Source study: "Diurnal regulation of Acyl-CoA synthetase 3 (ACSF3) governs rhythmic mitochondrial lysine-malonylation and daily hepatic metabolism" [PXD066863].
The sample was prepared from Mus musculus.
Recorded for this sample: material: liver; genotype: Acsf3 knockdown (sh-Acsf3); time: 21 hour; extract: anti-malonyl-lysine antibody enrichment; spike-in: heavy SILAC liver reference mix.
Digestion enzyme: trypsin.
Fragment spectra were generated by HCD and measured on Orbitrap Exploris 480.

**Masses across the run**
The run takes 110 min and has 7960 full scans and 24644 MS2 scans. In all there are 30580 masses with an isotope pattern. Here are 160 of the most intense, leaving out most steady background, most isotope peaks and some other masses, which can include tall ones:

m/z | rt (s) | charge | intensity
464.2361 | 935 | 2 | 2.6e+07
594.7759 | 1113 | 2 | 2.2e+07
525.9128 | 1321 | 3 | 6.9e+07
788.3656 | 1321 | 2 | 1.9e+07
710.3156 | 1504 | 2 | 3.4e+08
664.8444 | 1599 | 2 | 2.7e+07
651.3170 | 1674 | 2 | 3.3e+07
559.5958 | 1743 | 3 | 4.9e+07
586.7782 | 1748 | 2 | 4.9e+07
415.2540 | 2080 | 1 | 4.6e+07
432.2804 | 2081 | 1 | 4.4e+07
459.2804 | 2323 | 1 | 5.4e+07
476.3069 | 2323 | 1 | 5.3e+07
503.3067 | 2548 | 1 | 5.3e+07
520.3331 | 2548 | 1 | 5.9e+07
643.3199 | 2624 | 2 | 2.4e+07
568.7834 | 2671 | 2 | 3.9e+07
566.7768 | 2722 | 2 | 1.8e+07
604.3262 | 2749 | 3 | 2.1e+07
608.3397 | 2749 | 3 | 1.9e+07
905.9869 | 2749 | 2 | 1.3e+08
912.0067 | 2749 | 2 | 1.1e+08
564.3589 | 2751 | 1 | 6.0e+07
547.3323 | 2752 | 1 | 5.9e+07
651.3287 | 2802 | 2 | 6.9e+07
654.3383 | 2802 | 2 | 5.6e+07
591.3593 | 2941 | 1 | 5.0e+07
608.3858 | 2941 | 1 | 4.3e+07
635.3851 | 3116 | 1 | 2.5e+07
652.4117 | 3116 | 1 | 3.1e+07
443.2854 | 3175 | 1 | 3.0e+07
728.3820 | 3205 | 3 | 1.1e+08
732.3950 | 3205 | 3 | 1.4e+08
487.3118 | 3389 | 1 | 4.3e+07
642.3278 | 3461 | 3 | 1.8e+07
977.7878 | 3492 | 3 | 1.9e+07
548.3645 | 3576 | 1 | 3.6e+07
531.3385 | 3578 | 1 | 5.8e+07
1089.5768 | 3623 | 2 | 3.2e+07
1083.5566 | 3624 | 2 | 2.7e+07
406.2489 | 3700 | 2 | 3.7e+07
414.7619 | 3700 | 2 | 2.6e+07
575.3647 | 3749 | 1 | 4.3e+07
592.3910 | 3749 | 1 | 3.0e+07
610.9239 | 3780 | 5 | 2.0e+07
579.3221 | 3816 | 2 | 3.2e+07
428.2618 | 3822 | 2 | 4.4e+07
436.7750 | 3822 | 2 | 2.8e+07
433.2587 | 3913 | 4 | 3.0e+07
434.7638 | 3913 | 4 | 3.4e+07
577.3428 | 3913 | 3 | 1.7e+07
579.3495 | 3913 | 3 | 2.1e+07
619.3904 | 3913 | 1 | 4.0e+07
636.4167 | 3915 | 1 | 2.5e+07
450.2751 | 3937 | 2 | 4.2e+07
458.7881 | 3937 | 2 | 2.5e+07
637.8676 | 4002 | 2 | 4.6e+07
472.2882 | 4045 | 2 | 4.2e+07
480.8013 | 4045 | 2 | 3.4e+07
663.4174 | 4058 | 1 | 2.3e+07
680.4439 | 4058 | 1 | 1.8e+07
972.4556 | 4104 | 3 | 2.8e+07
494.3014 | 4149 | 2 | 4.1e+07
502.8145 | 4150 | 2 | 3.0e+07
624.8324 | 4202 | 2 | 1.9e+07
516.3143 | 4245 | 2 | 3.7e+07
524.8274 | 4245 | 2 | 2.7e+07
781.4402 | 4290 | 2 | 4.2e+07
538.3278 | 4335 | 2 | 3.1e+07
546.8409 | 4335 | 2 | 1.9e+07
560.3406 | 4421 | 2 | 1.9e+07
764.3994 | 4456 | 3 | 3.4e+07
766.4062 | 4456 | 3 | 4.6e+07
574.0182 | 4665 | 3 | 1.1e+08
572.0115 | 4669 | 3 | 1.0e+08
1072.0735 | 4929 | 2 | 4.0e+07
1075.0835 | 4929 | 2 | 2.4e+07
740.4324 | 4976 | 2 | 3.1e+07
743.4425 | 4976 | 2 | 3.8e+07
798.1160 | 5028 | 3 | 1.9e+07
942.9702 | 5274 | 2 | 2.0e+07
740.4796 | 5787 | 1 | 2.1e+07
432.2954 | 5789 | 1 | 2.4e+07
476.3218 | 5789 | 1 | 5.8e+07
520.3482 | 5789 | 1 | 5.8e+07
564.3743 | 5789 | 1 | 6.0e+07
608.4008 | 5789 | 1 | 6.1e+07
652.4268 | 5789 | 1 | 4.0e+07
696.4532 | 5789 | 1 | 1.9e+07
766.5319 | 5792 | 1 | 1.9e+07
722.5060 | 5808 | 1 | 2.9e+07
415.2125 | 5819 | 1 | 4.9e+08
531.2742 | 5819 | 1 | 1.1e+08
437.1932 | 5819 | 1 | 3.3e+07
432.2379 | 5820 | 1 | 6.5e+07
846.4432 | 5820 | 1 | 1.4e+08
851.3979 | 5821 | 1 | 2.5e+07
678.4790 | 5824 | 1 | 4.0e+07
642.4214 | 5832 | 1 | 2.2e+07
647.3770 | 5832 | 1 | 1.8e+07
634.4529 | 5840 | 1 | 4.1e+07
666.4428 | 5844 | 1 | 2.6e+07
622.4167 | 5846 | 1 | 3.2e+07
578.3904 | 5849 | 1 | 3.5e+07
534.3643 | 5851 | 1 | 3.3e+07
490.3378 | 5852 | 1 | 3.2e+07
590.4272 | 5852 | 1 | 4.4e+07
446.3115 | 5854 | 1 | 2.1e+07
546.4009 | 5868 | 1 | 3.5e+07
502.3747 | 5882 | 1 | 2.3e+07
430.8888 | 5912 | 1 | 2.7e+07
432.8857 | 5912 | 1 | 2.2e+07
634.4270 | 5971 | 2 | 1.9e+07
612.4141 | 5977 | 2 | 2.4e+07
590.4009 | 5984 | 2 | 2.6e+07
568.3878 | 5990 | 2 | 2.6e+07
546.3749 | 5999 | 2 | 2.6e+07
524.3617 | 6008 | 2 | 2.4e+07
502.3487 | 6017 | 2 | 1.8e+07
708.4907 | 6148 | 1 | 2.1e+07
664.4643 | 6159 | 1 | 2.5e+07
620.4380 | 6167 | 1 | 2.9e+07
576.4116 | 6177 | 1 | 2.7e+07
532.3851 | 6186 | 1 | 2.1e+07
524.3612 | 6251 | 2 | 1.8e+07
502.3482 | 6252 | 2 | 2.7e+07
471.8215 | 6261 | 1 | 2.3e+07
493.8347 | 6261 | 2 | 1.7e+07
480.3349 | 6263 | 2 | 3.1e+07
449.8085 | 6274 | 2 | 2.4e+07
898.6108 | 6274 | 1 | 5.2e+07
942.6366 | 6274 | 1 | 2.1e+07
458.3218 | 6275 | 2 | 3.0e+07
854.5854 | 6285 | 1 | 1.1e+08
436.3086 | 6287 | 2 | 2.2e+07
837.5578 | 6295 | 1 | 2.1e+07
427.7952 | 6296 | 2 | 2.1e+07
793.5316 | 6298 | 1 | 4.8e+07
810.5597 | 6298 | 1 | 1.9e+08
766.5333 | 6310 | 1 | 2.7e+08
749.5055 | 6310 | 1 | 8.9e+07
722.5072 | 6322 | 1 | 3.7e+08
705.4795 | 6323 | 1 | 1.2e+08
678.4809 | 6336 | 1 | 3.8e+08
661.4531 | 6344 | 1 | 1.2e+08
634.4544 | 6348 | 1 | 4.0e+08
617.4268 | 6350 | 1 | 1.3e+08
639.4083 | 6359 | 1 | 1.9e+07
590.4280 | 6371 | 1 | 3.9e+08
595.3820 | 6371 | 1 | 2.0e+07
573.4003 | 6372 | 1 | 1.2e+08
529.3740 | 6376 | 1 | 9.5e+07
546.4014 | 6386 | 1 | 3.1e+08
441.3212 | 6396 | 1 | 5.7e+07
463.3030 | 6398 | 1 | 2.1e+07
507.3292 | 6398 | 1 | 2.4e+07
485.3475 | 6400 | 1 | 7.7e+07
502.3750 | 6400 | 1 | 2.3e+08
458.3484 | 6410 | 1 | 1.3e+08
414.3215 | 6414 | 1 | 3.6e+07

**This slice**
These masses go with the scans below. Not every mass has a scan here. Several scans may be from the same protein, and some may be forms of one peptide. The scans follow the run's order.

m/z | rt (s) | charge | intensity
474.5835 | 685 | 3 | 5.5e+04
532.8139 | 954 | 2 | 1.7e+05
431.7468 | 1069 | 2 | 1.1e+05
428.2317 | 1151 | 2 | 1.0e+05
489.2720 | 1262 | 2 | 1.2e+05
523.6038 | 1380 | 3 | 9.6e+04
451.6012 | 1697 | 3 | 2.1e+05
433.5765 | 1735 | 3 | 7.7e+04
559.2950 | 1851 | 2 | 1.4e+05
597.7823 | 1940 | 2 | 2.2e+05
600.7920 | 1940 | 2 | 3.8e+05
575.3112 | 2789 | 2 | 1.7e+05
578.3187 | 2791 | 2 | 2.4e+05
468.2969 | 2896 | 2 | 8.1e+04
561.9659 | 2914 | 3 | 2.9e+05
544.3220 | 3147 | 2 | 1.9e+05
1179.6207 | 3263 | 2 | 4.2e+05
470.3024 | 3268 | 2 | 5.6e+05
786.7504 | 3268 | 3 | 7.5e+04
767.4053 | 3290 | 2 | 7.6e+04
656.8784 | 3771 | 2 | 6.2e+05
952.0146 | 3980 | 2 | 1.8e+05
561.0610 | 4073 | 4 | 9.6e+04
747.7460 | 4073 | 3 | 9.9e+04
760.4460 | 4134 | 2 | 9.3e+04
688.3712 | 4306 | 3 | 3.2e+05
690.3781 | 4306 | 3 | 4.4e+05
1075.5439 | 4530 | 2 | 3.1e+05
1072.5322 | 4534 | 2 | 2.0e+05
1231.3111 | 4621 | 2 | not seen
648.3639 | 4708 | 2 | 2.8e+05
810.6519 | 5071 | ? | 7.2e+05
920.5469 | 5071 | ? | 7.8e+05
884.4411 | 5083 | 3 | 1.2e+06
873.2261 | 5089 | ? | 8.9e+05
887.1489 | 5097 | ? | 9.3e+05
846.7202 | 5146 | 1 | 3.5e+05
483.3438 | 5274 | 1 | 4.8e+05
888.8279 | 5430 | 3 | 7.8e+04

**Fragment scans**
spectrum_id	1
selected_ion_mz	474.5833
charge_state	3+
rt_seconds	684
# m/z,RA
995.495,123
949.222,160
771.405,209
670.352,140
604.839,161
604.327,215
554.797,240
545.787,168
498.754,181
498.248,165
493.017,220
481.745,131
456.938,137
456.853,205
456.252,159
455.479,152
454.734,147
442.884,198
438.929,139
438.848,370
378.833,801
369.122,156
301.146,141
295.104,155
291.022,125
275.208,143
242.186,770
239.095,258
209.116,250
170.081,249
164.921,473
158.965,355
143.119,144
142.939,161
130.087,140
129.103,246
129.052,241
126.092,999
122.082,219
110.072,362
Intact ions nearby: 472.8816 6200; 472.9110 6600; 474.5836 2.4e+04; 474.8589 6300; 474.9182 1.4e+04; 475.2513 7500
Top candidate: K(mal)VLSHTEEHKK (fairly high, 95%)
Source protein: Very-long-chain (3R)-3-hydroxyacyl-CoA dehydratase 2 (Hacd2, Q9D3B1)
Marked peaks: 110.072 = imm H; 129.103 = y1-18; 130.087 = y1-17; 275.208 = y2; 454.734 = y7(2+); 498.248 = y8(2+); 498.754 = y8(2+) 13C; 545.787 = y9-18(2+); 554.797 = y9(2+); 604.327 = y10(2+); 670.352 = y5; 771.405 = y6; 995.495 = y8

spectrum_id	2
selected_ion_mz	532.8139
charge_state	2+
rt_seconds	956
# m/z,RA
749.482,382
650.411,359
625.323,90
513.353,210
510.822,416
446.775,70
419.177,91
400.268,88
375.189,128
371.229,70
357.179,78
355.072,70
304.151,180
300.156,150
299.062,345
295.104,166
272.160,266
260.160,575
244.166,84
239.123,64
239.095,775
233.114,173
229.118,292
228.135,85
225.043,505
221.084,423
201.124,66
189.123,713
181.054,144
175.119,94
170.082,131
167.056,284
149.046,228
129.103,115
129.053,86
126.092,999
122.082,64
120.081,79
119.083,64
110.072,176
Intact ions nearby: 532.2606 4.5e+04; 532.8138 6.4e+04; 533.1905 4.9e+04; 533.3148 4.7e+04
Top candidate: TK(mal)VHIRPK (fairly high, 90%)
Source protein: Cytosol aminopeptidase (Lap3, Q9CPY7)
Marked peaks: 110.072 = imm H; 129.103 = y1-18; 244.166 = y2; 400.268 = y3; 513.353 = y4; 650.411 = y5; 749.482 = y6

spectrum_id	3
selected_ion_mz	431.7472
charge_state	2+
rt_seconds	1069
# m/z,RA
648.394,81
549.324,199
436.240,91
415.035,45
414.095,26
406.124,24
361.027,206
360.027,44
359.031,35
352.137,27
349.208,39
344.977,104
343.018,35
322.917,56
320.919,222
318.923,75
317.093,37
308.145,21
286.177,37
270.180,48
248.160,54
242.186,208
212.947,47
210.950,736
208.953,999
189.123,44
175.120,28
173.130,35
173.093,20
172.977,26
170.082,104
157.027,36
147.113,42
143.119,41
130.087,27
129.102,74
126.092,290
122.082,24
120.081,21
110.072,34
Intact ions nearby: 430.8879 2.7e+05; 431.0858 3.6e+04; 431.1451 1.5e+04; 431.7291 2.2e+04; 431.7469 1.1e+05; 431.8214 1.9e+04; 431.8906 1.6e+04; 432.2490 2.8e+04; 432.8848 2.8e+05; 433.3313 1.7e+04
Top candidate: K(mal)VISTTK (fairly high, 90%)
Source protein: 2-iminobutanoate/2-iminopropanoate deaminase (Rida, P52760) (or a close relative)
Marked peaks: 129.102 = y1-18; 130.087 = y1-17; 147.113 = y1; 248.160 = y2; 286.177 = a2; 349.208 = y3; 436.240 = y4; 549.324 = y5; 648.394 = y6

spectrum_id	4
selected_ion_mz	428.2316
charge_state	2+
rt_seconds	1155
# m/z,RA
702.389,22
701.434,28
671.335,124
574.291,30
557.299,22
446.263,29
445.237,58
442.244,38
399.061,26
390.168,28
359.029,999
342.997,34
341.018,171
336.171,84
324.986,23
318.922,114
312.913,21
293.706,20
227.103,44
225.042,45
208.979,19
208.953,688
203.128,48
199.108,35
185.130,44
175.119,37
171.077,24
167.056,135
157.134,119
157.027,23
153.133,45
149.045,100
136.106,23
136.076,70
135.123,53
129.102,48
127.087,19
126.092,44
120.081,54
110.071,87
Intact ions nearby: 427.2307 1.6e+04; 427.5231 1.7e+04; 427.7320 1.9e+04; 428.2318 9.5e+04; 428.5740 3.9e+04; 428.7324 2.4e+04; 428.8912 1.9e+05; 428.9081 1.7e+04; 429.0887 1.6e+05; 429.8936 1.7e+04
Top candidate: LAPEYEK(+6) (low, 40%)
Source protein: Protein disulfide-isomerase A4 (Pdia4, P08003), if the peptide is right
Marked peaks: 135.123 = y1-18; 136.076 = imm Y; 136.106 = y1-17; 153.133 = y1; 157.134 = a2; 185.130 = b2; 336.171 = y5(2+); 445.237 = y3; 574.291 = b5; 671.335 = y5

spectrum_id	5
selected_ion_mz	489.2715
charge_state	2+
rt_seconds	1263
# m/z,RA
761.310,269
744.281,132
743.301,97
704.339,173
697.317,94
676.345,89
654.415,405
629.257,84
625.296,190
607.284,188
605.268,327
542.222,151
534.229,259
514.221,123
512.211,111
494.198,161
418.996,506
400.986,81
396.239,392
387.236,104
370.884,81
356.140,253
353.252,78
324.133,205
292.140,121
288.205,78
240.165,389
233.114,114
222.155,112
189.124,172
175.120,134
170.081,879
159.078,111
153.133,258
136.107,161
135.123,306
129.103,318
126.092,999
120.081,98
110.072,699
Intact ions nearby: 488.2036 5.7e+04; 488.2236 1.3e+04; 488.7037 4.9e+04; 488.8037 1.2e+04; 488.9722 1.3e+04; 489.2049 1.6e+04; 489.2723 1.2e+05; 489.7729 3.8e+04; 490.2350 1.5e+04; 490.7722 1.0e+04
Top candidate: DAHSTLLSK(+6) (high, 99%)
Source protein: Protein NipSnap homolog 1 (Nipsnap1, O55125)
Marked peaks: 110.072 = imm H; 135.123 = y1-18; 136.107 = y1-17; 153.133 = y1; 159.078 = a2; 222.155 = y2-18; 240.165 = y2; 324.133 = b3; 353.252 = y3; 387.236 = y7-18(2+); 396.239 = y7(2+); 494.198 = b5-18; 512.211 = b5; 607.284 = b6-18; 625.296 = b6; 654.415 = y6

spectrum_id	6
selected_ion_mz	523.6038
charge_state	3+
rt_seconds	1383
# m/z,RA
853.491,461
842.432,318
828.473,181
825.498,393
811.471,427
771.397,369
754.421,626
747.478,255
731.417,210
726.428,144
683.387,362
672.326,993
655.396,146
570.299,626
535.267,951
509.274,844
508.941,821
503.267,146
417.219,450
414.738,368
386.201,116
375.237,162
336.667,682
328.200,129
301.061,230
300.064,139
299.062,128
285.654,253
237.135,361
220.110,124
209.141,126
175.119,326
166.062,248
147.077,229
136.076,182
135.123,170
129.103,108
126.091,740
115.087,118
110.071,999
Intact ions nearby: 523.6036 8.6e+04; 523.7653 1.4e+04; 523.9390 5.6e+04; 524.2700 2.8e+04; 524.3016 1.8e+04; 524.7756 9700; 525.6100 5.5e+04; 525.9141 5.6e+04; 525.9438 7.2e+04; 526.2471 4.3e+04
Top candidate: RNEK(mal)IAVHC(cam)TVR (high, 99%)
Source protein: Large ribosomal subunit protein uL5 (Rpl11, Q9CXW4)
Marked peaks: 110.071 = imm H; 175.119 = y1; 336.667 = y5(2+); 375.237 = y3; 386.201 = y6(2+); 535.267 = y4; 672.326 = y5; 771.397 = y6; 842.432 = y7

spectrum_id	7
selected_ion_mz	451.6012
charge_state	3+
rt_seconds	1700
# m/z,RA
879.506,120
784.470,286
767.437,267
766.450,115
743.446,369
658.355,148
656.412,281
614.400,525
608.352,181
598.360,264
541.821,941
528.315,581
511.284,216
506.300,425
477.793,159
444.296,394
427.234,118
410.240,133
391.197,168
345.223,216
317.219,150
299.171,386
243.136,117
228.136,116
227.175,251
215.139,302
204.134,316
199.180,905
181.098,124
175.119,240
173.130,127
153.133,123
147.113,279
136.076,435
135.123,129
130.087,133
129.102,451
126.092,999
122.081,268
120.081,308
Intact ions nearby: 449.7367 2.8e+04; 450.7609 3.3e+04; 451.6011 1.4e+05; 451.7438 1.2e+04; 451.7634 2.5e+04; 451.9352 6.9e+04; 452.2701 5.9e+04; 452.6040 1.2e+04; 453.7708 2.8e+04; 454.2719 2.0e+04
Top candidate: ILAGK(mal)QKPNLGK (high, 99%)
Source protein: ATP-binding cassette sub-family E member 1 (Abce1, P61222)
Marked peaks: 129.102 = y1-18; 130.087 = y1-17; 147.113 = y1; 199.180 = a2; 204.134 = y2; 227.175 = b2; 317.219 = y3; 511.284 = y5-17; 528.315 = y5; 656.412 = y6; 767.437 = y7-17; 784.470 = y7

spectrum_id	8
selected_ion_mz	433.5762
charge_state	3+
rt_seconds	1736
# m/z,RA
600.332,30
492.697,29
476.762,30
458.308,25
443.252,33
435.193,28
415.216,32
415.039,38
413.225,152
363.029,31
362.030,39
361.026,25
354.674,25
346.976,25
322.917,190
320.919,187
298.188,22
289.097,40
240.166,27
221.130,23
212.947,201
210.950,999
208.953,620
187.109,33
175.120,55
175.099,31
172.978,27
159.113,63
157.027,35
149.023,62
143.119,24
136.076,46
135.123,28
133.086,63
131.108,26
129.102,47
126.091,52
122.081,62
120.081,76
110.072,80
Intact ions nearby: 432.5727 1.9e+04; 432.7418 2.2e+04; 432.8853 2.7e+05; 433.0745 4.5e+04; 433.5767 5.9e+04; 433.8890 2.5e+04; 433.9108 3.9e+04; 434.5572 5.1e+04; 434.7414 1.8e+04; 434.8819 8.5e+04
Top candidate: unidentified

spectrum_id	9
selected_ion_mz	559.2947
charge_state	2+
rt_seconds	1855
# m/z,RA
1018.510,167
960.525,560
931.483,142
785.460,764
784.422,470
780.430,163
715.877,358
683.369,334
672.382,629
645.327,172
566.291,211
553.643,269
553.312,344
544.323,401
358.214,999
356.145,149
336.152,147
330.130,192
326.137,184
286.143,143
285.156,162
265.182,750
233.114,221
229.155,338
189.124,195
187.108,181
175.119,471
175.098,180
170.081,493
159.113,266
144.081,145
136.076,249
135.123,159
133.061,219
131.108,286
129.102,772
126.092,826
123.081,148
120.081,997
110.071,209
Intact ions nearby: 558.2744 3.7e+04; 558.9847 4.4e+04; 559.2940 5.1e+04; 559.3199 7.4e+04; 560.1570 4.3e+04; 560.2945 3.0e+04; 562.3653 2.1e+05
Top candidate: VSFTGSTEVGK(+6) (medium, 80%)
Source protein: Aldehyde dehydrogenase, cytosolic 1 (Aldh1a7, O35945), if the peptide is right
Marked peaks: 120.081 = imm F; 135.123 = y1-18; 159.113 = a2; 187.108 = b2; 683.369 = y7; 784.422 = y8; 931.483 = y9; 1018.510 = y10

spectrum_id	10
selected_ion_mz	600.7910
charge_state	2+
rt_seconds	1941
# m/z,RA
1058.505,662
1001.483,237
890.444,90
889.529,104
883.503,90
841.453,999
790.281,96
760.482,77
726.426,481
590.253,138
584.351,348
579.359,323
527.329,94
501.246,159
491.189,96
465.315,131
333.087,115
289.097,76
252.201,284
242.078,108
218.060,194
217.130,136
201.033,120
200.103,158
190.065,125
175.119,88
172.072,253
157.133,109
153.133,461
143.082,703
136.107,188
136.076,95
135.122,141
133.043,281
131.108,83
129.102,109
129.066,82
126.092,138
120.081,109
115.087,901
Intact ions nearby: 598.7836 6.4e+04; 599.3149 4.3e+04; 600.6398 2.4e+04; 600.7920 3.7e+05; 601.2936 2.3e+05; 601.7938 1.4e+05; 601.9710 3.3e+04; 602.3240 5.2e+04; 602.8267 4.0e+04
Top candidate: AAGC(cam)DFNNVVK(+6) (high, 99%)
Source protein: 2-iminobutanoate/2-iminopropanoate deaminase (Rida, P52760)
Marked peaks: 115.087 = a2; 120.081 = imm F; 129.066 = internal AG; 133.043 = imm C(cam); 135.122 = y1-18; 136.107 = y1-17; 143.082 = b2; 153.133 = y1; 190.065 = internal GC(cam)-28; 200.103 = b3; 218.060 = internal GC(cam); 252.201 = y2; 289.097 = internal AGC(cam); 333.087 = internal GC(cam)D; 465.315 = y4; 491.189 = internal DFNN; 501.246 = y8(2+); 579.359 = y5; 726.426 = y6; 841.453 = y7; 1001.483 = y8; 1058.505 = y9

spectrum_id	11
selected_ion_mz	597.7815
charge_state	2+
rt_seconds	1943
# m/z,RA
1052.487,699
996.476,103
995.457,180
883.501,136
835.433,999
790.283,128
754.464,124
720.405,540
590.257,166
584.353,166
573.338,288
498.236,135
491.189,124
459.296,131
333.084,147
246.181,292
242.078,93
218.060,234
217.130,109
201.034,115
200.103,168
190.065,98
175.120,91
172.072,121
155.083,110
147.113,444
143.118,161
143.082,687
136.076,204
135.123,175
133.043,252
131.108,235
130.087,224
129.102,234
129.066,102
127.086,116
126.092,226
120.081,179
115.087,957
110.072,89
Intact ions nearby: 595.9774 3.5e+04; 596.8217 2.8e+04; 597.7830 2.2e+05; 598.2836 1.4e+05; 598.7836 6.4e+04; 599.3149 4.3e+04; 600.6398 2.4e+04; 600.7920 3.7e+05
Against scan 10, the neutral mass is about 6.02 Da lighter. The peaks in common include that scan's b2 and b3. Moved by the same mass: that scan's y1 to 147.113, y2 to 246.181, y4 to 459.296, y5 to 573.338, y6 to 720.405.
Top candidate: AAGC(cam)DFNNVVK (high, 99%)
Source protein: 2-iminobutanoate/2-iminopropanoate deaminase (Rida, P52760)
Marked peaks: 115.087 = a2; 120.081 = imm F; 129.066 = internal AG; 129.102 = y1-18; 130.087 = y1-17; 133.043 = imm C(cam); 143.082 = b2; 147.113 = y1; 190.065 = internal GC(cam)-28; 200.103 = b3; 218.060 = internal GC(cam); 246.181 = y2; 459.296 = y4; 491.189 = internal DFNN; 498.236 = y8(2+); 573.338 = y5; 720.405 = y6; 835.433 = y7; 995.457 = y8; 1052.487 = y9

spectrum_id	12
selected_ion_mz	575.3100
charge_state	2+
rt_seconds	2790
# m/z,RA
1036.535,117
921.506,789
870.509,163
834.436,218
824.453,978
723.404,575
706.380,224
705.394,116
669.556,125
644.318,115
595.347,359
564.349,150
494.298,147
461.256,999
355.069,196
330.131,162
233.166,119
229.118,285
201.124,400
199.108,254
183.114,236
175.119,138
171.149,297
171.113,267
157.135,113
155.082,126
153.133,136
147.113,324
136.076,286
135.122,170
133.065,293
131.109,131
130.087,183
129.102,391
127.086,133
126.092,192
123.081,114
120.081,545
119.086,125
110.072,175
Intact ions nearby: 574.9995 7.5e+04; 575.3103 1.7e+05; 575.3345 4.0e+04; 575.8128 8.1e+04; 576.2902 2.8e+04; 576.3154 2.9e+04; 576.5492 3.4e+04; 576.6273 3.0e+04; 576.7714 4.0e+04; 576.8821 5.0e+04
Top candidate: LDPTQTSFLK (high, 99%)
Source protein: Protein NDRG2 (Ndrg2, Q9QYG0)
Marked peaks: 120.081 = imm F; 129.102 = y1-18; 130.087 = y1-17; 147.113 = y1; 171.113 = internal PT-28; 199.108 = internal PT; 201.124 = a2; 229.118 = b2; 461.256 = y8(2+); 494.298 = y4; 595.347 = y5; 705.394 = y6-18; 706.380 = y6-17; 723.404 = y6; 824.453 = y7; 921.506 = y8; 1036.535 = y9

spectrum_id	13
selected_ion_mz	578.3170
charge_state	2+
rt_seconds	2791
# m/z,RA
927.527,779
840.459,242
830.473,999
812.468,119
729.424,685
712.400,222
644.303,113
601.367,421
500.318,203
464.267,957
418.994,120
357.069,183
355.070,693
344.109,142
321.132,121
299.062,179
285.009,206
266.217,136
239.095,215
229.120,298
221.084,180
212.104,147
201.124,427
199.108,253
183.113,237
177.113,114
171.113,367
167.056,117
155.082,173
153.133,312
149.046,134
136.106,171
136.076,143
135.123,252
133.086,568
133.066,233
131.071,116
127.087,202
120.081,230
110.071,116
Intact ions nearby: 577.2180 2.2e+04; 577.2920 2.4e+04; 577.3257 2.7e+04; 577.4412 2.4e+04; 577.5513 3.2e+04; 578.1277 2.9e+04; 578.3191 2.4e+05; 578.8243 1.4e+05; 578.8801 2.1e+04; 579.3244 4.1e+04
Against scan 12, this peptide measures about 6.01 Da heavier. The peaks in common include that scan's b2. Moved by the same mass: that scan's y1 to 153.133, y4 to 500.318, y5 to 601.367, y6 to 729.424, y7 to 830.473.
Top candidate: LDPTQTSFLK(+6) (fairly high, 90%)
Source protein: Protein NDRG2 (Ndrg2, Q9QYG0)
Marked peaks: 120.081 = imm F; 135.123 = y1-18; 136.106 = y1-17; 153.133 = y1; 171.113 = internal PT-28; 199.108 = internal PT; 201.124 = a2; 229.120 = b2; 266.217 = y2; 464.267 = y8(2+); 500.318 = y4; 601.367 = y5; 712.400 = y6-17; 729.424 = y6; 812.468 = y7-18; 830.473 = y7; 927.527 = y8

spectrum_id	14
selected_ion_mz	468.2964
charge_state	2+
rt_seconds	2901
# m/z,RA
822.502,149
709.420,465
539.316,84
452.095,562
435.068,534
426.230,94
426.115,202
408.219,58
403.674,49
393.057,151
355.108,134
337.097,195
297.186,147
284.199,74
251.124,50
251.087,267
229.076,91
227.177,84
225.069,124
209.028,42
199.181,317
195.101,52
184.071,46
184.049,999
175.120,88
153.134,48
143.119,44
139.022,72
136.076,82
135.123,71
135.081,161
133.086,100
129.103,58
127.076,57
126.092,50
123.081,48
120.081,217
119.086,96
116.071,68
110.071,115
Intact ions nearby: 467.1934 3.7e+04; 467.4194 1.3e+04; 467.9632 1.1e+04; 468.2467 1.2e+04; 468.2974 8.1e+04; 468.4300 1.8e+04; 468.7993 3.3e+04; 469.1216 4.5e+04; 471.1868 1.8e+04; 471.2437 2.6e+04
Top candidate: ILGLIESGK(+6) (high, 99%)
Source protein: Aldehyde dehydrogenase, cytosolic 1 (Aldh1a7, O35945)
Marked peaks: 135.123 = y1-18; 153.134 = y1; 199.181 = a2; 227.177 = b2; 284.199 = b3; 297.186 = y3; 408.219 = y4-18; 426.230 = y4; 539.316 = y5; 709.420 = y7; 822.502 = y8

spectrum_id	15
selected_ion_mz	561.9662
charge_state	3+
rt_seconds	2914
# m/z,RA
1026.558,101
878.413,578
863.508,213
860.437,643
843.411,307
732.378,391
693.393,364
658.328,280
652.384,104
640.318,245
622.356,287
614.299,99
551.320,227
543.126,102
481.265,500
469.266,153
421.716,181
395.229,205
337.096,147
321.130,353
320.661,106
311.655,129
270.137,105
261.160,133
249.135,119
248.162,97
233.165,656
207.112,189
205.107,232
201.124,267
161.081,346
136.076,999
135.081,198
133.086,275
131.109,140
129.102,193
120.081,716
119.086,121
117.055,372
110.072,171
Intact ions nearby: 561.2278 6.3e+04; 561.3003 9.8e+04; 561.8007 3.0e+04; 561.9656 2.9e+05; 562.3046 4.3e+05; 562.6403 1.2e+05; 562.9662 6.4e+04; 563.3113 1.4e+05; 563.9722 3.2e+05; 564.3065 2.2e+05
Top candidate: RANNTTYGLAAGVFTK (high, 99%)
Source protein: Aldehyde dehydrogenase, cytosolic 1 (Aldh1a7, O35945)
Marked peaks: 120.081 = imm F; 129.102 = y1-18; 136.076 = imm Y; 248.162 = y2; 270.137 = b5-18(2+); 320.661 = b6-18(2+); 395.229 = y3; 551.320 = y5; 622.356 = y6; 640.318 = b6-18; 658.328 = b6; 693.393 = y7; 863.508 = y9; 878.413 = b8; 1026.558 = y10

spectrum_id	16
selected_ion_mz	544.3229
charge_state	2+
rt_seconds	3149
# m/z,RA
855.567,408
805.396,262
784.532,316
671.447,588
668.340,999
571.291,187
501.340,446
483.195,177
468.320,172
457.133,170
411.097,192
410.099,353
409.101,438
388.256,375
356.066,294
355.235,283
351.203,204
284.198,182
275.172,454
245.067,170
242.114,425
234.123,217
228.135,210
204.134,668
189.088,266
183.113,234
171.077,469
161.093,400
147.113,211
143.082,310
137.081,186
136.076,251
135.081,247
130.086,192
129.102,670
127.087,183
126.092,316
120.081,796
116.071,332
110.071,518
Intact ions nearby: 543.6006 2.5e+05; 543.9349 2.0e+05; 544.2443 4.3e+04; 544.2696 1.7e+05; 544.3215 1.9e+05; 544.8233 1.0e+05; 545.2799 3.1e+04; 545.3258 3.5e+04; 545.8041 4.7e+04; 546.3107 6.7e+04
Top candidate: STALK(mal)ILAGK (high, 99%)
Source protein: ATP-binding cassette sub-family E member 1 (Abce1, P61222)
Marked peaks: 129.102 = y1-18; 130.086 = y1-17; 147.113 = y1; 161.093 = a2; 171.077 = b2-18; 189.088 = b2; 204.134 = y2; 242.114 = b3-18; 275.172 = y3; 355.235 = internal ILAG; 388.256 = y4; 501.340 = y5

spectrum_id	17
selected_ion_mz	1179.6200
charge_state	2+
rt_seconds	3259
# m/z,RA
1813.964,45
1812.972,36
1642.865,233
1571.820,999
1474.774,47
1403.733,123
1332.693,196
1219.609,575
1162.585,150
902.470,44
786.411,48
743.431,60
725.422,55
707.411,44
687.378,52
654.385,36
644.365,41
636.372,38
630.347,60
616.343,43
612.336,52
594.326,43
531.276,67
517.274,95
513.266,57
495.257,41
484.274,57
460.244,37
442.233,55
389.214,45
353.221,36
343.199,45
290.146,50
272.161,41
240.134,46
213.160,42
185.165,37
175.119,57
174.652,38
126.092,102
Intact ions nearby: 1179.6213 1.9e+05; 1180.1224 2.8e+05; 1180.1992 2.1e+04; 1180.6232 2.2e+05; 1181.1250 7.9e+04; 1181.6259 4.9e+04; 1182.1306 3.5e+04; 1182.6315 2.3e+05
Top candidate: VISTTK(mal)APAAIGPYSQAVQVDR (high, 99%)
Source protein: 2-iminobutanoate/2-iminopropanoate deaminase (Rida, P52760)
Marked peaks: 175.119 = y1; 185.165 = a2; 213.160 = b2; 240.134 = internal APA; 290.146 = y2; 353.221 = internal PAAI; 389.214 = y3; 442.233 = internal VQVD; 484.274 = b5-18; 517.274 = y4; 616.343 = y5; 687.378 = y6; 786.411 = y15(2+); 902.470 = y8; 1162.585 = y10; 1219.609 = y11; 1332.693 = y12; 1403.733 = y13; 1474.774 = y14; 1571.820 = y15; 1642.865 = y16

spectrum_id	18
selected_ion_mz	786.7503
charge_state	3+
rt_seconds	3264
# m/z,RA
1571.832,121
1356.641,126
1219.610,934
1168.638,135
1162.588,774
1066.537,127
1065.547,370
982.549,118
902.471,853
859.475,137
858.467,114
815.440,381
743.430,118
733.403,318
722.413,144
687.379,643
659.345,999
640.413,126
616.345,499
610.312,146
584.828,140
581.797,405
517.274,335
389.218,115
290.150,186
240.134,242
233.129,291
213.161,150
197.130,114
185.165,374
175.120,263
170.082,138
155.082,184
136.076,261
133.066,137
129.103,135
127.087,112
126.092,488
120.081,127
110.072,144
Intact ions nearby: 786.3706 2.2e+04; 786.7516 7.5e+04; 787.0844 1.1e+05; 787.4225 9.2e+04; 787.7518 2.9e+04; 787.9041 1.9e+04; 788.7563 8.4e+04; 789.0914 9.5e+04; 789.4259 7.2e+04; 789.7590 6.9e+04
The same neutral mass as scan 17, at another charge and at about the same time. The peaks in common include that scan's y3, y4, y5, y6, y8, y10, y11 and y15.
Top candidate: VISTTK(mal)APAAIGPYSQAVQVDR (high, 99%)
Source protein: 2-iminobutanoate/2-iminopropanoate deaminase (Rida, P52760)
Marked peaks: 127.087 = internal GP-28; 136.076 = imm Y; 155.082 = internal GP; 175.120 = y1; 185.165 = a2; 213.161 = b2; 240.134 = internal APA; 290.150 = y2; 389.218 = y3; 517.274 = y4; 581.797 = y10(2+); 610.312 = y11(2+); 616.345 = y5; 687.379 = y6; 815.440 = y7; 902.471 = y8; 1065.547 = y9; 1162.588 = y10; 1219.610 = y11; 1571.832 = y15

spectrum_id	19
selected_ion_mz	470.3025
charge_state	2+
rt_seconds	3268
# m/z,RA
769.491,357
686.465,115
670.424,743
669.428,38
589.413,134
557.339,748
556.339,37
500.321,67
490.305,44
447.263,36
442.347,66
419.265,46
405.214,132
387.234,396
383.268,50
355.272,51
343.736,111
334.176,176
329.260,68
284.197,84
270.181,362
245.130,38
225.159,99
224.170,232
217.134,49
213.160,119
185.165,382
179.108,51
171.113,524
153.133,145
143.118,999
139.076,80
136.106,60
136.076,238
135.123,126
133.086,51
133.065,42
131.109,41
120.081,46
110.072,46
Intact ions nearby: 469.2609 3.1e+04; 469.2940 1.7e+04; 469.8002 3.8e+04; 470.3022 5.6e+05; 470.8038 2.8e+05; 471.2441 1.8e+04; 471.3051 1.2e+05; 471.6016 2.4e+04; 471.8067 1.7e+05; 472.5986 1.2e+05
Top candidate: GLVLGIYAK(+6) (high, 99%)
Source protein: Cytosol aminopeptidase (Lap3, Q9CPY7)
Marked peaks: 135.123 = y1-18; 136.076 = imm Y; 136.106 = y1-17; 143.118 = a2; 153.133 = y1; 171.113 = b2; 185.165 = internal LV-28; 213.160 = internal LV; 224.170 = y2; 270.181 = b3; 284.197 = internal LGI; 334.176 = internal GIY; 355.272 = a4; 383.268 = b4; 387.234 = y3; 405.214 = internal GIYA; 447.263 = internal LGIY; 500.321 = y4; 557.339 = y5; 670.424 = y6; 769.491 = y7

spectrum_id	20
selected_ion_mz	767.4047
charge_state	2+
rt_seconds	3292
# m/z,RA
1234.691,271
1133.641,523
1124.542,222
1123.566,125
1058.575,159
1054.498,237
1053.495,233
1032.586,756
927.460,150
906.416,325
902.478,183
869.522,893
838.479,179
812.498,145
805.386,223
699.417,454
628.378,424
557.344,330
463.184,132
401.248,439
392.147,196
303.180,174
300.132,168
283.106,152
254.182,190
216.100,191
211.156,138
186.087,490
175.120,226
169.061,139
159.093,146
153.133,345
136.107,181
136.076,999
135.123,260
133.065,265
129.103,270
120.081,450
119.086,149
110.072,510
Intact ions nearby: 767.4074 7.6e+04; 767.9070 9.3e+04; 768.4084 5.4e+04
Top candidate: ANNTTYGLAAGVFTK(+6) (high, 99%)
Source protein: Aldehyde dehydrogenase, cytosolic 1 (Aldh1a7, O35945)
Marked peaks: 120.081 = imm F; 135.123 = y1-18; 136.076 = imm Y; 136.107 = y1-17; 153.133 = y1; 169.061 = b2-17; 186.087 = b2; 216.100 = internal NT; 254.182 = y2; 283.106 = b3-17; 300.132 = b3; 401.248 = y3; 557.344 = y5; 628.378 = y6; 699.417 = y7; 812.498 = y8; 869.522 = y9; 1032.586 = y10; 1133.641 = y11; 1234.691 = y12

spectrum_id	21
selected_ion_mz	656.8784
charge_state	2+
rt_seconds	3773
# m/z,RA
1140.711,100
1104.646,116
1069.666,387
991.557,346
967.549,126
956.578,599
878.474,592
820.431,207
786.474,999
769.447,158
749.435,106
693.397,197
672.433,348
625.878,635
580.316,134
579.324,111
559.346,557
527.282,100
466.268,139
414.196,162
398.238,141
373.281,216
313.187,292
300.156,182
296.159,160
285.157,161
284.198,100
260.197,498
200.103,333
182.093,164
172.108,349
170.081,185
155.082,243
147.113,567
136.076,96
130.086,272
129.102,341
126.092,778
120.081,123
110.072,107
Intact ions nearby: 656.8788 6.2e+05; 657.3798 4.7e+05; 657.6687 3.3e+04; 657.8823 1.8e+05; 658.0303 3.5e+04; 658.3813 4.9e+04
Top candidate: QALK(mal)NLGEILK (high, 99%)
Source protein: 2-iminobutanoate/2-iminopropanoate deaminase (Rida, P52760)
Marked peaks: 129.102 = y1-18; 130.086 = y1-17; 147.113 = y1; 172.108 = a2; 182.093 = b2-18; 200.103 = b2; 260.197 = y2; 285.157 = internal NLG; 296.159 = b3-17; 300.156 = internal LGE; 313.187 = b3; 373.281 = y3; 414.196 = internal NLGE; 527.282 = b4; 559.346 = y5; 672.433 = y6; 769.447 = y7-17; 786.474 = y7

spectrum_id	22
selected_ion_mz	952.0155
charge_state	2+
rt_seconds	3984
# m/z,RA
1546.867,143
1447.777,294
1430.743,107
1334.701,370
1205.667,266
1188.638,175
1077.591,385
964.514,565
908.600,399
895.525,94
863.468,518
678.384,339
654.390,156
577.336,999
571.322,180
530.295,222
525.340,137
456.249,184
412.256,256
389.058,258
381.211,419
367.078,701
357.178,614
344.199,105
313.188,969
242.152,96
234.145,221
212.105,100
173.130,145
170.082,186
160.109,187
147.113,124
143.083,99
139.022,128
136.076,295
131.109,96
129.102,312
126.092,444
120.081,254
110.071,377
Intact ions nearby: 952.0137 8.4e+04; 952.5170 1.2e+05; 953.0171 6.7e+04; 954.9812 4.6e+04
Top candidate: AAK(mal)VLEQLTGQTPVFSK (high, 99%)
Source protein: Large ribosomal subunit protein uL5 (Rpl11, Q9CXW4)
Marked peaks: 120.081 = imm F; 129.102 = y1-18; 143.083 = b2; 147.113 = y1; 234.145 = y2; 242.152 = internal QL; 344.199 = internal PVF; 357.178 = b3; 381.211 = y3; 456.249 = b4; 530.295 = y10-18(2+); 577.336 = y5; 678.384 = y6; 863.468 = y8; 964.514 = y9; 1077.591 = y10; 1188.638 = y11-17; 1205.667 = y11; 1334.701 = y12; 1430.743 = y13-17; 1447.777 = y13; 1546.867 = y14

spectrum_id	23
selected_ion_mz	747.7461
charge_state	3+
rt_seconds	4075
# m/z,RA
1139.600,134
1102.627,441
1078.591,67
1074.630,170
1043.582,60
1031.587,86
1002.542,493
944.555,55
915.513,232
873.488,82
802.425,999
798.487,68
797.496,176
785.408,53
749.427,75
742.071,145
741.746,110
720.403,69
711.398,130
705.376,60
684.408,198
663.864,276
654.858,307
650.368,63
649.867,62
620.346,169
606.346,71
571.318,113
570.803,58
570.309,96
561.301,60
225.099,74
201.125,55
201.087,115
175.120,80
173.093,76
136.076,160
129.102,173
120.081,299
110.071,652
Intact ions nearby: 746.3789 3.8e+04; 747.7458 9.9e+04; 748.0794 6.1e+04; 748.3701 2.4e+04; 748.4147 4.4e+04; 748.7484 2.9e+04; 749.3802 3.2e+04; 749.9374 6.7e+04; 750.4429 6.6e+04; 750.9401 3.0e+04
Top candidate: RSEVVILFSAHSLPMSVVNR (high, 99%)
Source protein: Ferrochelatase, mitochondrial (Fech, P22315)
Marked peaks: 110.071 = imm H; 120.081 = imm F; 175.120 = y1; 201.125 = internal SL; 225.099 = internal HS; 561.301 = y10-18(2+); 570.309 = y10(2+); 571.318 = b5; 620.346 = b11(2+); 654.858 = b12-18(2+); 663.864 = b12(2+); 684.408 = b6; 705.376 = y6; 711.398 = b13-18(2+); 720.403 = b13(2+); 741.746 = p-18(3+); 742.071 = p-17(3+); 785.408 = y7-17; 797.496 = b7; 802.425 = y7; 915.513 = y8; 944.555 = b8; 1002.542 = y9; 1031.587 = b9; 1074.630 = a10; 1102.627 = b10; 1139.600 = y10

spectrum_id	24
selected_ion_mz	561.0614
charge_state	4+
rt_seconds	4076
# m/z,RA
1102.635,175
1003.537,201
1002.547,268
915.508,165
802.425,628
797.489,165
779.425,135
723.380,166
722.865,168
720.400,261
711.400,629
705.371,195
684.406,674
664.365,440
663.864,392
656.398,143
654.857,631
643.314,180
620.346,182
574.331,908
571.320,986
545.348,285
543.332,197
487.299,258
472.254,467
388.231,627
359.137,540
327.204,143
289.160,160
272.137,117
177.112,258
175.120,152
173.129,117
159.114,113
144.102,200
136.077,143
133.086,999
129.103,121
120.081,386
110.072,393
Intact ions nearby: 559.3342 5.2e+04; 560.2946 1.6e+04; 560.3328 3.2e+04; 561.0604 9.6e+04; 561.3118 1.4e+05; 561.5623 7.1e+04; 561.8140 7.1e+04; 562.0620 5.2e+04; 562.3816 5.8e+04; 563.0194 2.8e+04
The same neutral mass as scan 23, at another charge and at about the same time. The peaks in common include scan 23's b11(2+), b12(2+), b13(2+), y1, y6, y7, y8 and y9.
Top candidate: RSEVVILFSAHSLPMSVVNR (high, 99%)
Source protein: Ferrochelatase, mitochondrial (Fech, P22315)
Marked peaks: 110.072 = imm H; 120.081 = imm F; 175.120 = y1; 272.137 = y2-17; 289.160 = y2; 388.231 = y3; 472.254 = b4; 487.299 = y4; 571.320 = b5; 574.331 = y5; 620.346 = b11(2+); 654.857 = b12-18(2+); 663.864 = b12(2+); 664.365 = b12(2+) 13C; 684.406 = b6; 705.371 = y6; 711.400 = b13-18(2+); 720.400 = b13(2+); 722.865 = y13(2+); 797.489 = b7; 802.425 = y7; 915.508 = y8; 1002.547 = y9; 1102.635 = b10

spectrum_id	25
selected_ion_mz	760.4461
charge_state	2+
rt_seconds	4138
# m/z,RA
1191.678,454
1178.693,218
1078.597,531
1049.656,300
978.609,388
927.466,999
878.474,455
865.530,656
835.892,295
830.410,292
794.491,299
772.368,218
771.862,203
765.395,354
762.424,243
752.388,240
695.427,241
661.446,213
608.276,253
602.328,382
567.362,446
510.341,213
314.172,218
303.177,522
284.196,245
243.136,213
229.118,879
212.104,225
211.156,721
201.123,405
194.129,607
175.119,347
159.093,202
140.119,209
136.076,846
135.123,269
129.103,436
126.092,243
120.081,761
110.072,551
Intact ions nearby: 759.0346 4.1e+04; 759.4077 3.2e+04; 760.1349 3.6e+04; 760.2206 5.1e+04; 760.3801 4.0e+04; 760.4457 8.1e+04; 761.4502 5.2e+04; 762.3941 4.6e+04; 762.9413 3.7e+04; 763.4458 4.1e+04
Top candidate: VEIEAIAVQGPFIK(+6) (high, 99%)
Source protein: 2-iminobutanoate/2-iminopropanoate deaminase (Rida, P52760)
Marked peaks: 120.081 = imm F; 135.123 = y1-18; 201.123 = a2; 229.118 = b2; 314.172 = internal IEA; 510.341 = y4; 567.362 = y5; 695.427 = y6; 794.491 = y7; 865.530 = y8; 978.609 = y9; 1049.656 = y10; 1178.693 = y11

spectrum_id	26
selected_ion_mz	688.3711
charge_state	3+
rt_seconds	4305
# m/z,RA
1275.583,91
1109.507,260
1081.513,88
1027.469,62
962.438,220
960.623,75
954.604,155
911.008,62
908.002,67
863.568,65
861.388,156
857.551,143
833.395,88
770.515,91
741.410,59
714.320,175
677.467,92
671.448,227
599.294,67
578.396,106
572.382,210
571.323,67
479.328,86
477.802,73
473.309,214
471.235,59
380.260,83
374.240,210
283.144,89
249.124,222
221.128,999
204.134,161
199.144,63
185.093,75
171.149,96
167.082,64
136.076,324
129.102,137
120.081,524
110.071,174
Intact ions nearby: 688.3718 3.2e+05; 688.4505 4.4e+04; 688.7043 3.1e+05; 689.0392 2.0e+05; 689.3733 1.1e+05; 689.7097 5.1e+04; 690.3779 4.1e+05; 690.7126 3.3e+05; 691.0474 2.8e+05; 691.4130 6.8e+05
Top candidate: TFYGLHQDFPSVVVVGLGK (high, 99%)
Source protein: Cytosol aminopeptidase (Lap3, Q9CPY7)
Marked peaks: 110.071 = imm H; 120.081 = imm F; 129.102 = y1-18; 136.076 = imm Y; 167.082 = internal PS-18; 171.149 = internal VV-28; 185.093 = internal PS; 199.144 = internal VV; 204.134 = y2; 221.128 = a2; 249.124 = b2; 374.240 = y4; 471.235 = internal YGLH; 473.309 = y5; 477.802 = y10(2+); 572.382 = y6; 671.448 = y7; 741.410 = y14(2+); 770.515 = y8; 857.551 = y9; 908.002 = y17(2+); 954.604 = y10; 962.438 = b8; 1081.513 = a9; 1109.507 = b9; 1275.583 = b11-18

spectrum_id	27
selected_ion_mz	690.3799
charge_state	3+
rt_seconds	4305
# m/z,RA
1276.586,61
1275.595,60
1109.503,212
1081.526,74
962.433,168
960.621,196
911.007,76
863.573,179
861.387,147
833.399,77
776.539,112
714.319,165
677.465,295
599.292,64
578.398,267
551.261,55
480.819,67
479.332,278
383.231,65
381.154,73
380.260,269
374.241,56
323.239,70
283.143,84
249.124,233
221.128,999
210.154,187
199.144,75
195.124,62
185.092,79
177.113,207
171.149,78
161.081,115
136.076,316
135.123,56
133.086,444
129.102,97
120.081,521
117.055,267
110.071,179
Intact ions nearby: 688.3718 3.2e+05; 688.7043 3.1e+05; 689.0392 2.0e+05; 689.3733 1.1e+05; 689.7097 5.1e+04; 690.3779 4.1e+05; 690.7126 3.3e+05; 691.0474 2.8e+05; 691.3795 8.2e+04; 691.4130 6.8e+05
Against scan 26, the neutral mass is about 6.03 Da heavier. Recurring here: that scan's b2, b8 and b9. Shifted by that mass: that scan's y2 to 210.154, y4 to 380.260, y5 to 479.332, y6 to 578.398, y7 to 677.465.
Top candidate: TFYGLHQDFPSVVVVGLGK(+6) (high, 99%)
Source protein: Cytosol aminopeptidase (Lap3, Q9CPY7)
Marked peaks: 110.071 = imm H; 120.081 = imm F; 135.123 = y1-18; 136.076 = imm Y; 171.149 = internal VV-28; 185.092 = internal PS; 199.144 = internal VV; 210.154 = y2; 221.128 = a2; 249.124 = b2; 323.239 = y3; 380.260 = y4; 381.154 = internal HQD; 383.231 = internal PSVV; 479.332 = y5; 480.819 = y10(2+); 578.398 = y6; 677.465 = y7; 776.539 = y8; 863.573 = y9; 911.007 = y17(2+); 960.621 = y10; 962.433 = b8; 1109.503 = b9; 1275.595 = b11-18; 1276.586 = b11-17

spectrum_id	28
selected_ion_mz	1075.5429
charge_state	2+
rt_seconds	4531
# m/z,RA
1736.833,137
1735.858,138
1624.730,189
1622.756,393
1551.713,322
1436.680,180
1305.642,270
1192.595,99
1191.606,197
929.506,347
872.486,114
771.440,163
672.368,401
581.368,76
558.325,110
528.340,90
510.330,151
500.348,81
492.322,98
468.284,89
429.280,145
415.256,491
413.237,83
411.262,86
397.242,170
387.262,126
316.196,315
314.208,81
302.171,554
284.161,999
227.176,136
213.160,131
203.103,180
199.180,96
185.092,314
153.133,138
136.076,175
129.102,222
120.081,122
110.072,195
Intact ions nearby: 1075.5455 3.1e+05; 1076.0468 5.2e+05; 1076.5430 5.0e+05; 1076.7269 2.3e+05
Top candidate: TTVLLADMNDFGTVNEIYK(+6) (high, 99%)
Source protein: 2-iminobutanoate/2-iminopropanoate deaminase (Rida, P52760)
Marked peaks: 120.081 = imm F; 136.076 = imm Y; 153.133 = y1; 185.092 = b2-18; 199.180 = internal LL-28; 203.103 = b2; 213.160 = internal VL; 227.176 = internal LL; 284.161 = b3-18; 302.171 = b3; 314.208 = internal TVL; 316.196 = y2; 387.262 = a4; 397.242 = b4-18; 413.237 = internal LLAD; 415.256 = b4; 429.280 = y3; 500.348 = a5; 510.330 = b5-18; 528.340 = b5; 558.325 = y4; 581.368 = b6-18; 672.368 = y5; 771.440 = y6; 872.486 = y7; 929.506 = y8; 1191.606 = y10; 1305.642 = y11; 1436.680 = y12; 1551.713 = y13; 1622.756 = y14

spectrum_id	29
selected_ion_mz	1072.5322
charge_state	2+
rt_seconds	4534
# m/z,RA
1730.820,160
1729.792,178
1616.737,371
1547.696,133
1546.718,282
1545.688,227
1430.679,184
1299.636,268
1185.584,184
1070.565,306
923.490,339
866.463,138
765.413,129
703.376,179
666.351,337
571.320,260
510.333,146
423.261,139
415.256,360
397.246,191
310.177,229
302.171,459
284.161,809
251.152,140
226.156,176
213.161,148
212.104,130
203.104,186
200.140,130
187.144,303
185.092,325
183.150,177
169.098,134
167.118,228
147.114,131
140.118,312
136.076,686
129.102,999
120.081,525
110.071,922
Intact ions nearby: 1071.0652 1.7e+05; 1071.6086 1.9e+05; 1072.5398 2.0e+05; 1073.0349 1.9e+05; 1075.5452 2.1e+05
Compared with scan 28, the neutral mass is about 6.02 Da lighter. Recurring here: scan 28's b2, b3 and b4. Moved by the same mass: scan 28's y1 to 147.114, y2 to 310.177, y3 to 423.261, y5 to 666.351, y6 to 765.413.
Top candidate: TTVLLADMNDFGTVNEIYK (high, 99%)
Source protein: 2-iminobutanoate/2-iminopropanoate deaminase (Rida, P52760)
Marked peaks: 120.081 = imm F; 129.102 = y1-18; 136.076 = imm Y; 147.114 = y1; 185.092 = b2-18; 203.104 = b2; 213.161 = internal VL; 284.161 = b3-18; 302.171 = b3; 310.177 = y2; 397.246 = b4-18; 415.256 = b4; 423.261 = y3; 510.333 = b5-18; 666.351 = y5; 765.413 = y6; 866.463 = y7; 923.490 = y8; 1070.565 = y9; 1185.584 = y10; 1299.636 = y11; 1430.679 = y12; 1545.688 = y13; 1616.737 = y14; 1729.792 = y15

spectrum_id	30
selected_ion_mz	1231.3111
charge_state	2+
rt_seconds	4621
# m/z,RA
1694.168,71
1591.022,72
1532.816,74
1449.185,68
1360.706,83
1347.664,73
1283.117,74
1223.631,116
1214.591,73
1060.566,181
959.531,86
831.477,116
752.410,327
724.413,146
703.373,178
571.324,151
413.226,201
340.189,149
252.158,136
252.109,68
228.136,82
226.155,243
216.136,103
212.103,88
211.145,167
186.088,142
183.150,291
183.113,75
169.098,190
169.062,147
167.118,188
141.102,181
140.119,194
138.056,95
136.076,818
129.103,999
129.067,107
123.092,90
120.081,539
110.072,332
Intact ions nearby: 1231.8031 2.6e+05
Top candidate: none found

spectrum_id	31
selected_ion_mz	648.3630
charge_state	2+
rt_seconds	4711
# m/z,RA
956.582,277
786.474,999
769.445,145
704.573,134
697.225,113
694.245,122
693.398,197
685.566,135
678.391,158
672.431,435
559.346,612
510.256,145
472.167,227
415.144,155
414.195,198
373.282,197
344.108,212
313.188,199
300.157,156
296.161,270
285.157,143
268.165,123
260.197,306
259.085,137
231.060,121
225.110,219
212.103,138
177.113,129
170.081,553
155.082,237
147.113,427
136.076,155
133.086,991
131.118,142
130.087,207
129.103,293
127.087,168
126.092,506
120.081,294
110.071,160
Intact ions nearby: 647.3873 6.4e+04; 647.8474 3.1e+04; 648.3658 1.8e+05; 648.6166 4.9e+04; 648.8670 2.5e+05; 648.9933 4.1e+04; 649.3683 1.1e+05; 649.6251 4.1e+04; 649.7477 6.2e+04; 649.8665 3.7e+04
Compared with scan 21, the neutral mass is about 17.03 Da lighter. Shared peaks include scan 21's y1, y2, y3, y5, y6 and y7. Shifted by that mass: scan 21's b3 to 296.161, b4 to 510.256.
Top candidate: (pyro)-QALK(mal)NLGEILK (high, 99%)
Source protein: 2-iminobutanoate/2-iminopropanoate deaminase (Rida, P52760)
Marked peaks: 129.103 = y1-18; 130.087 = y1-17; 147.113 = y1; 155.082 = a2; 260.197 = y2; 268.165 = a3; 285.157 = internal NLG; 296.161 = b3; 300.157 = internal LGE; 373.282 = y3; 510.256 = b4; 559.346 = y5; 672.431 = y6; 769.445 = y7-17; 786.474 = y7

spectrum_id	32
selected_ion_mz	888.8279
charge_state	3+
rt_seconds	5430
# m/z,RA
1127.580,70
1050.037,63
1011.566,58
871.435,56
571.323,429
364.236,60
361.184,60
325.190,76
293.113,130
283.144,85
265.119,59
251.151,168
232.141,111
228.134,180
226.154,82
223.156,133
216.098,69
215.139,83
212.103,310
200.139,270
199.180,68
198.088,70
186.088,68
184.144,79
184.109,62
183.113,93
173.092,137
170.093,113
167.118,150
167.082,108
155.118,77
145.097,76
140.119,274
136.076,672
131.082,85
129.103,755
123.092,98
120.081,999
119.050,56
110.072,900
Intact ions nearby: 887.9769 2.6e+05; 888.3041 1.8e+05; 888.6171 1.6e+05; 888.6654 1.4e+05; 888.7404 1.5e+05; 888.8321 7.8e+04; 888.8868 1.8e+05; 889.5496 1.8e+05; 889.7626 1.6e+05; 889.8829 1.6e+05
Top candidate: unassigned

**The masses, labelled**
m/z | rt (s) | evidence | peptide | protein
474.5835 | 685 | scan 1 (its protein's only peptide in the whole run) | K(mal)VLSHTEEHKK | Hacd2 (rests on one peptide)
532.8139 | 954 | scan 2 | TK(mal)VHIRPK | Lap3
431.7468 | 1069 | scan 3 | K(mal)VISTTK | Rida (or a close relative)
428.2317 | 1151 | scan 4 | LAPEYEK(+6) (only a guess) | Pdia4, if the peptide is right
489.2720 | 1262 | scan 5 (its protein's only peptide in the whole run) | DAHSTLLSK(+6) | Nipsnap1 (rests on one peptide)
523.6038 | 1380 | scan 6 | RNEK(mal)IAVHC(cam)TVR | Rpl11
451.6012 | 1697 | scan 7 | ILAGK(mal)QKPNLGK | Abce1
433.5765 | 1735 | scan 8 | unassigned | -
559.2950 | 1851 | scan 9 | VSFTGSTEVGK(+6) (uncertain) | Aldh1a7, if the peptide is right
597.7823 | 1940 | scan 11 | AAGC(cam)DFNNVVK | Rida
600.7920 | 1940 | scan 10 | AAGC(cam)DFNNVVK(+6) | Rida
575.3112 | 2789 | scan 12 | LDPTQTSFLK | Ndrg2
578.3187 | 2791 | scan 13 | LDPTQTSFLK(+6) | Ndrg2
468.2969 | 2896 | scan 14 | ILGLIESGK(+6) | Aldh1a7
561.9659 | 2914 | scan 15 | RANNTTYGLAAGVFTK | Aldh1a7
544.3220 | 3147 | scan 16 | STALK(mal)ILAGK | Abce1
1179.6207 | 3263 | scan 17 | VISTTK(mal)APAAIGPYSQAVQVDR | Rida
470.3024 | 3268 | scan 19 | GLVLGIYAK(+6) | Lap3
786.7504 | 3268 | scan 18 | VISTTK(mal)APAAIGPYSQAVQVDR | Rida
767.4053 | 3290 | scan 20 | ANNTTYGLAAGVFTK(+6) | Aldh1a7
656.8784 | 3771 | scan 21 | QALK(mal)NLGEILK | Rida
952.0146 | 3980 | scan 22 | AAK(mal)VLEQLTGQTPVFSK | Rpl11
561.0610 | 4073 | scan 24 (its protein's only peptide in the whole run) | RSEVVILFSAHSLPMSVVNR | Fech (rests on one peptide)
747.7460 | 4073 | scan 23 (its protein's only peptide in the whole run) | RSEVVILFSAHSLPMSVVNR | Fech (rests on one peptide)
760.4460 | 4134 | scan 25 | VEIEAIAVQGPFIK(+6) | Rida
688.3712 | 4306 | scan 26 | TFYGLHQDFPSVVVVGLGK | Lap3
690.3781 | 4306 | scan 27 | TFYGLHQDFPSVVVVGLGK(+6) | Lap3
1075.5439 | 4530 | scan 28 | TTVLLADMNDFGTVNEIYK(+6) | Rida
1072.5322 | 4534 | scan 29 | TTVLLADMNDFGTVNEIYK | Rida
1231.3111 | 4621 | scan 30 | unassigned | -
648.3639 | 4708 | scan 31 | (pyro)-QALK(mal)NLGEILK | Rida
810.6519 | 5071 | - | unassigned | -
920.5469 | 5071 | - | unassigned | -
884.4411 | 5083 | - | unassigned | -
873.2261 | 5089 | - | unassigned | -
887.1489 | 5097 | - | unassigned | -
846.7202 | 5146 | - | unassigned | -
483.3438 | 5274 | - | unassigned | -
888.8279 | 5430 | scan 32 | unassigned | -

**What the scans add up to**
- Scans 2, 19, 26 and 27: 3 peptides of Cytosol aminopeptidase (Lap3, Q9CPY7). These scans cover residues 35-43, 85-103 and 230-237 of its 519 residues.
- Scans 3, 10, 11, 17, 18, 21, 25, 28, 29 and 31: 6 peptides of 2-iminobutanoate/2-iminopropanoate deaminase (Rida, P52760). These scans cover residues 7-29, 57-97 and 121-134 of its 135 residues. 1 of the peptides could also come from a close relative.
- Scans 6 and 22: 2 peptides of Large ribosomal subunit protein uL5 (Rpl11, Q9CXW4). These scans cover residues 36-52 and 64-75 of its 178 residues.
- Scans 7 and 16: 2 peptides of ATP-binding cassette sub-family E member 1 (Abce1, P61222). These scans cover residues 117-133 of its 599 residues.
- Scans 14, 15 and 20: 3 peptides of Aldehyde dehydrogenase, cytosolic 1 (Aldh1a7, O35945). These scans cover residues 354-362 and 420-435 of its 501 residues. Scan 9 may belong here too.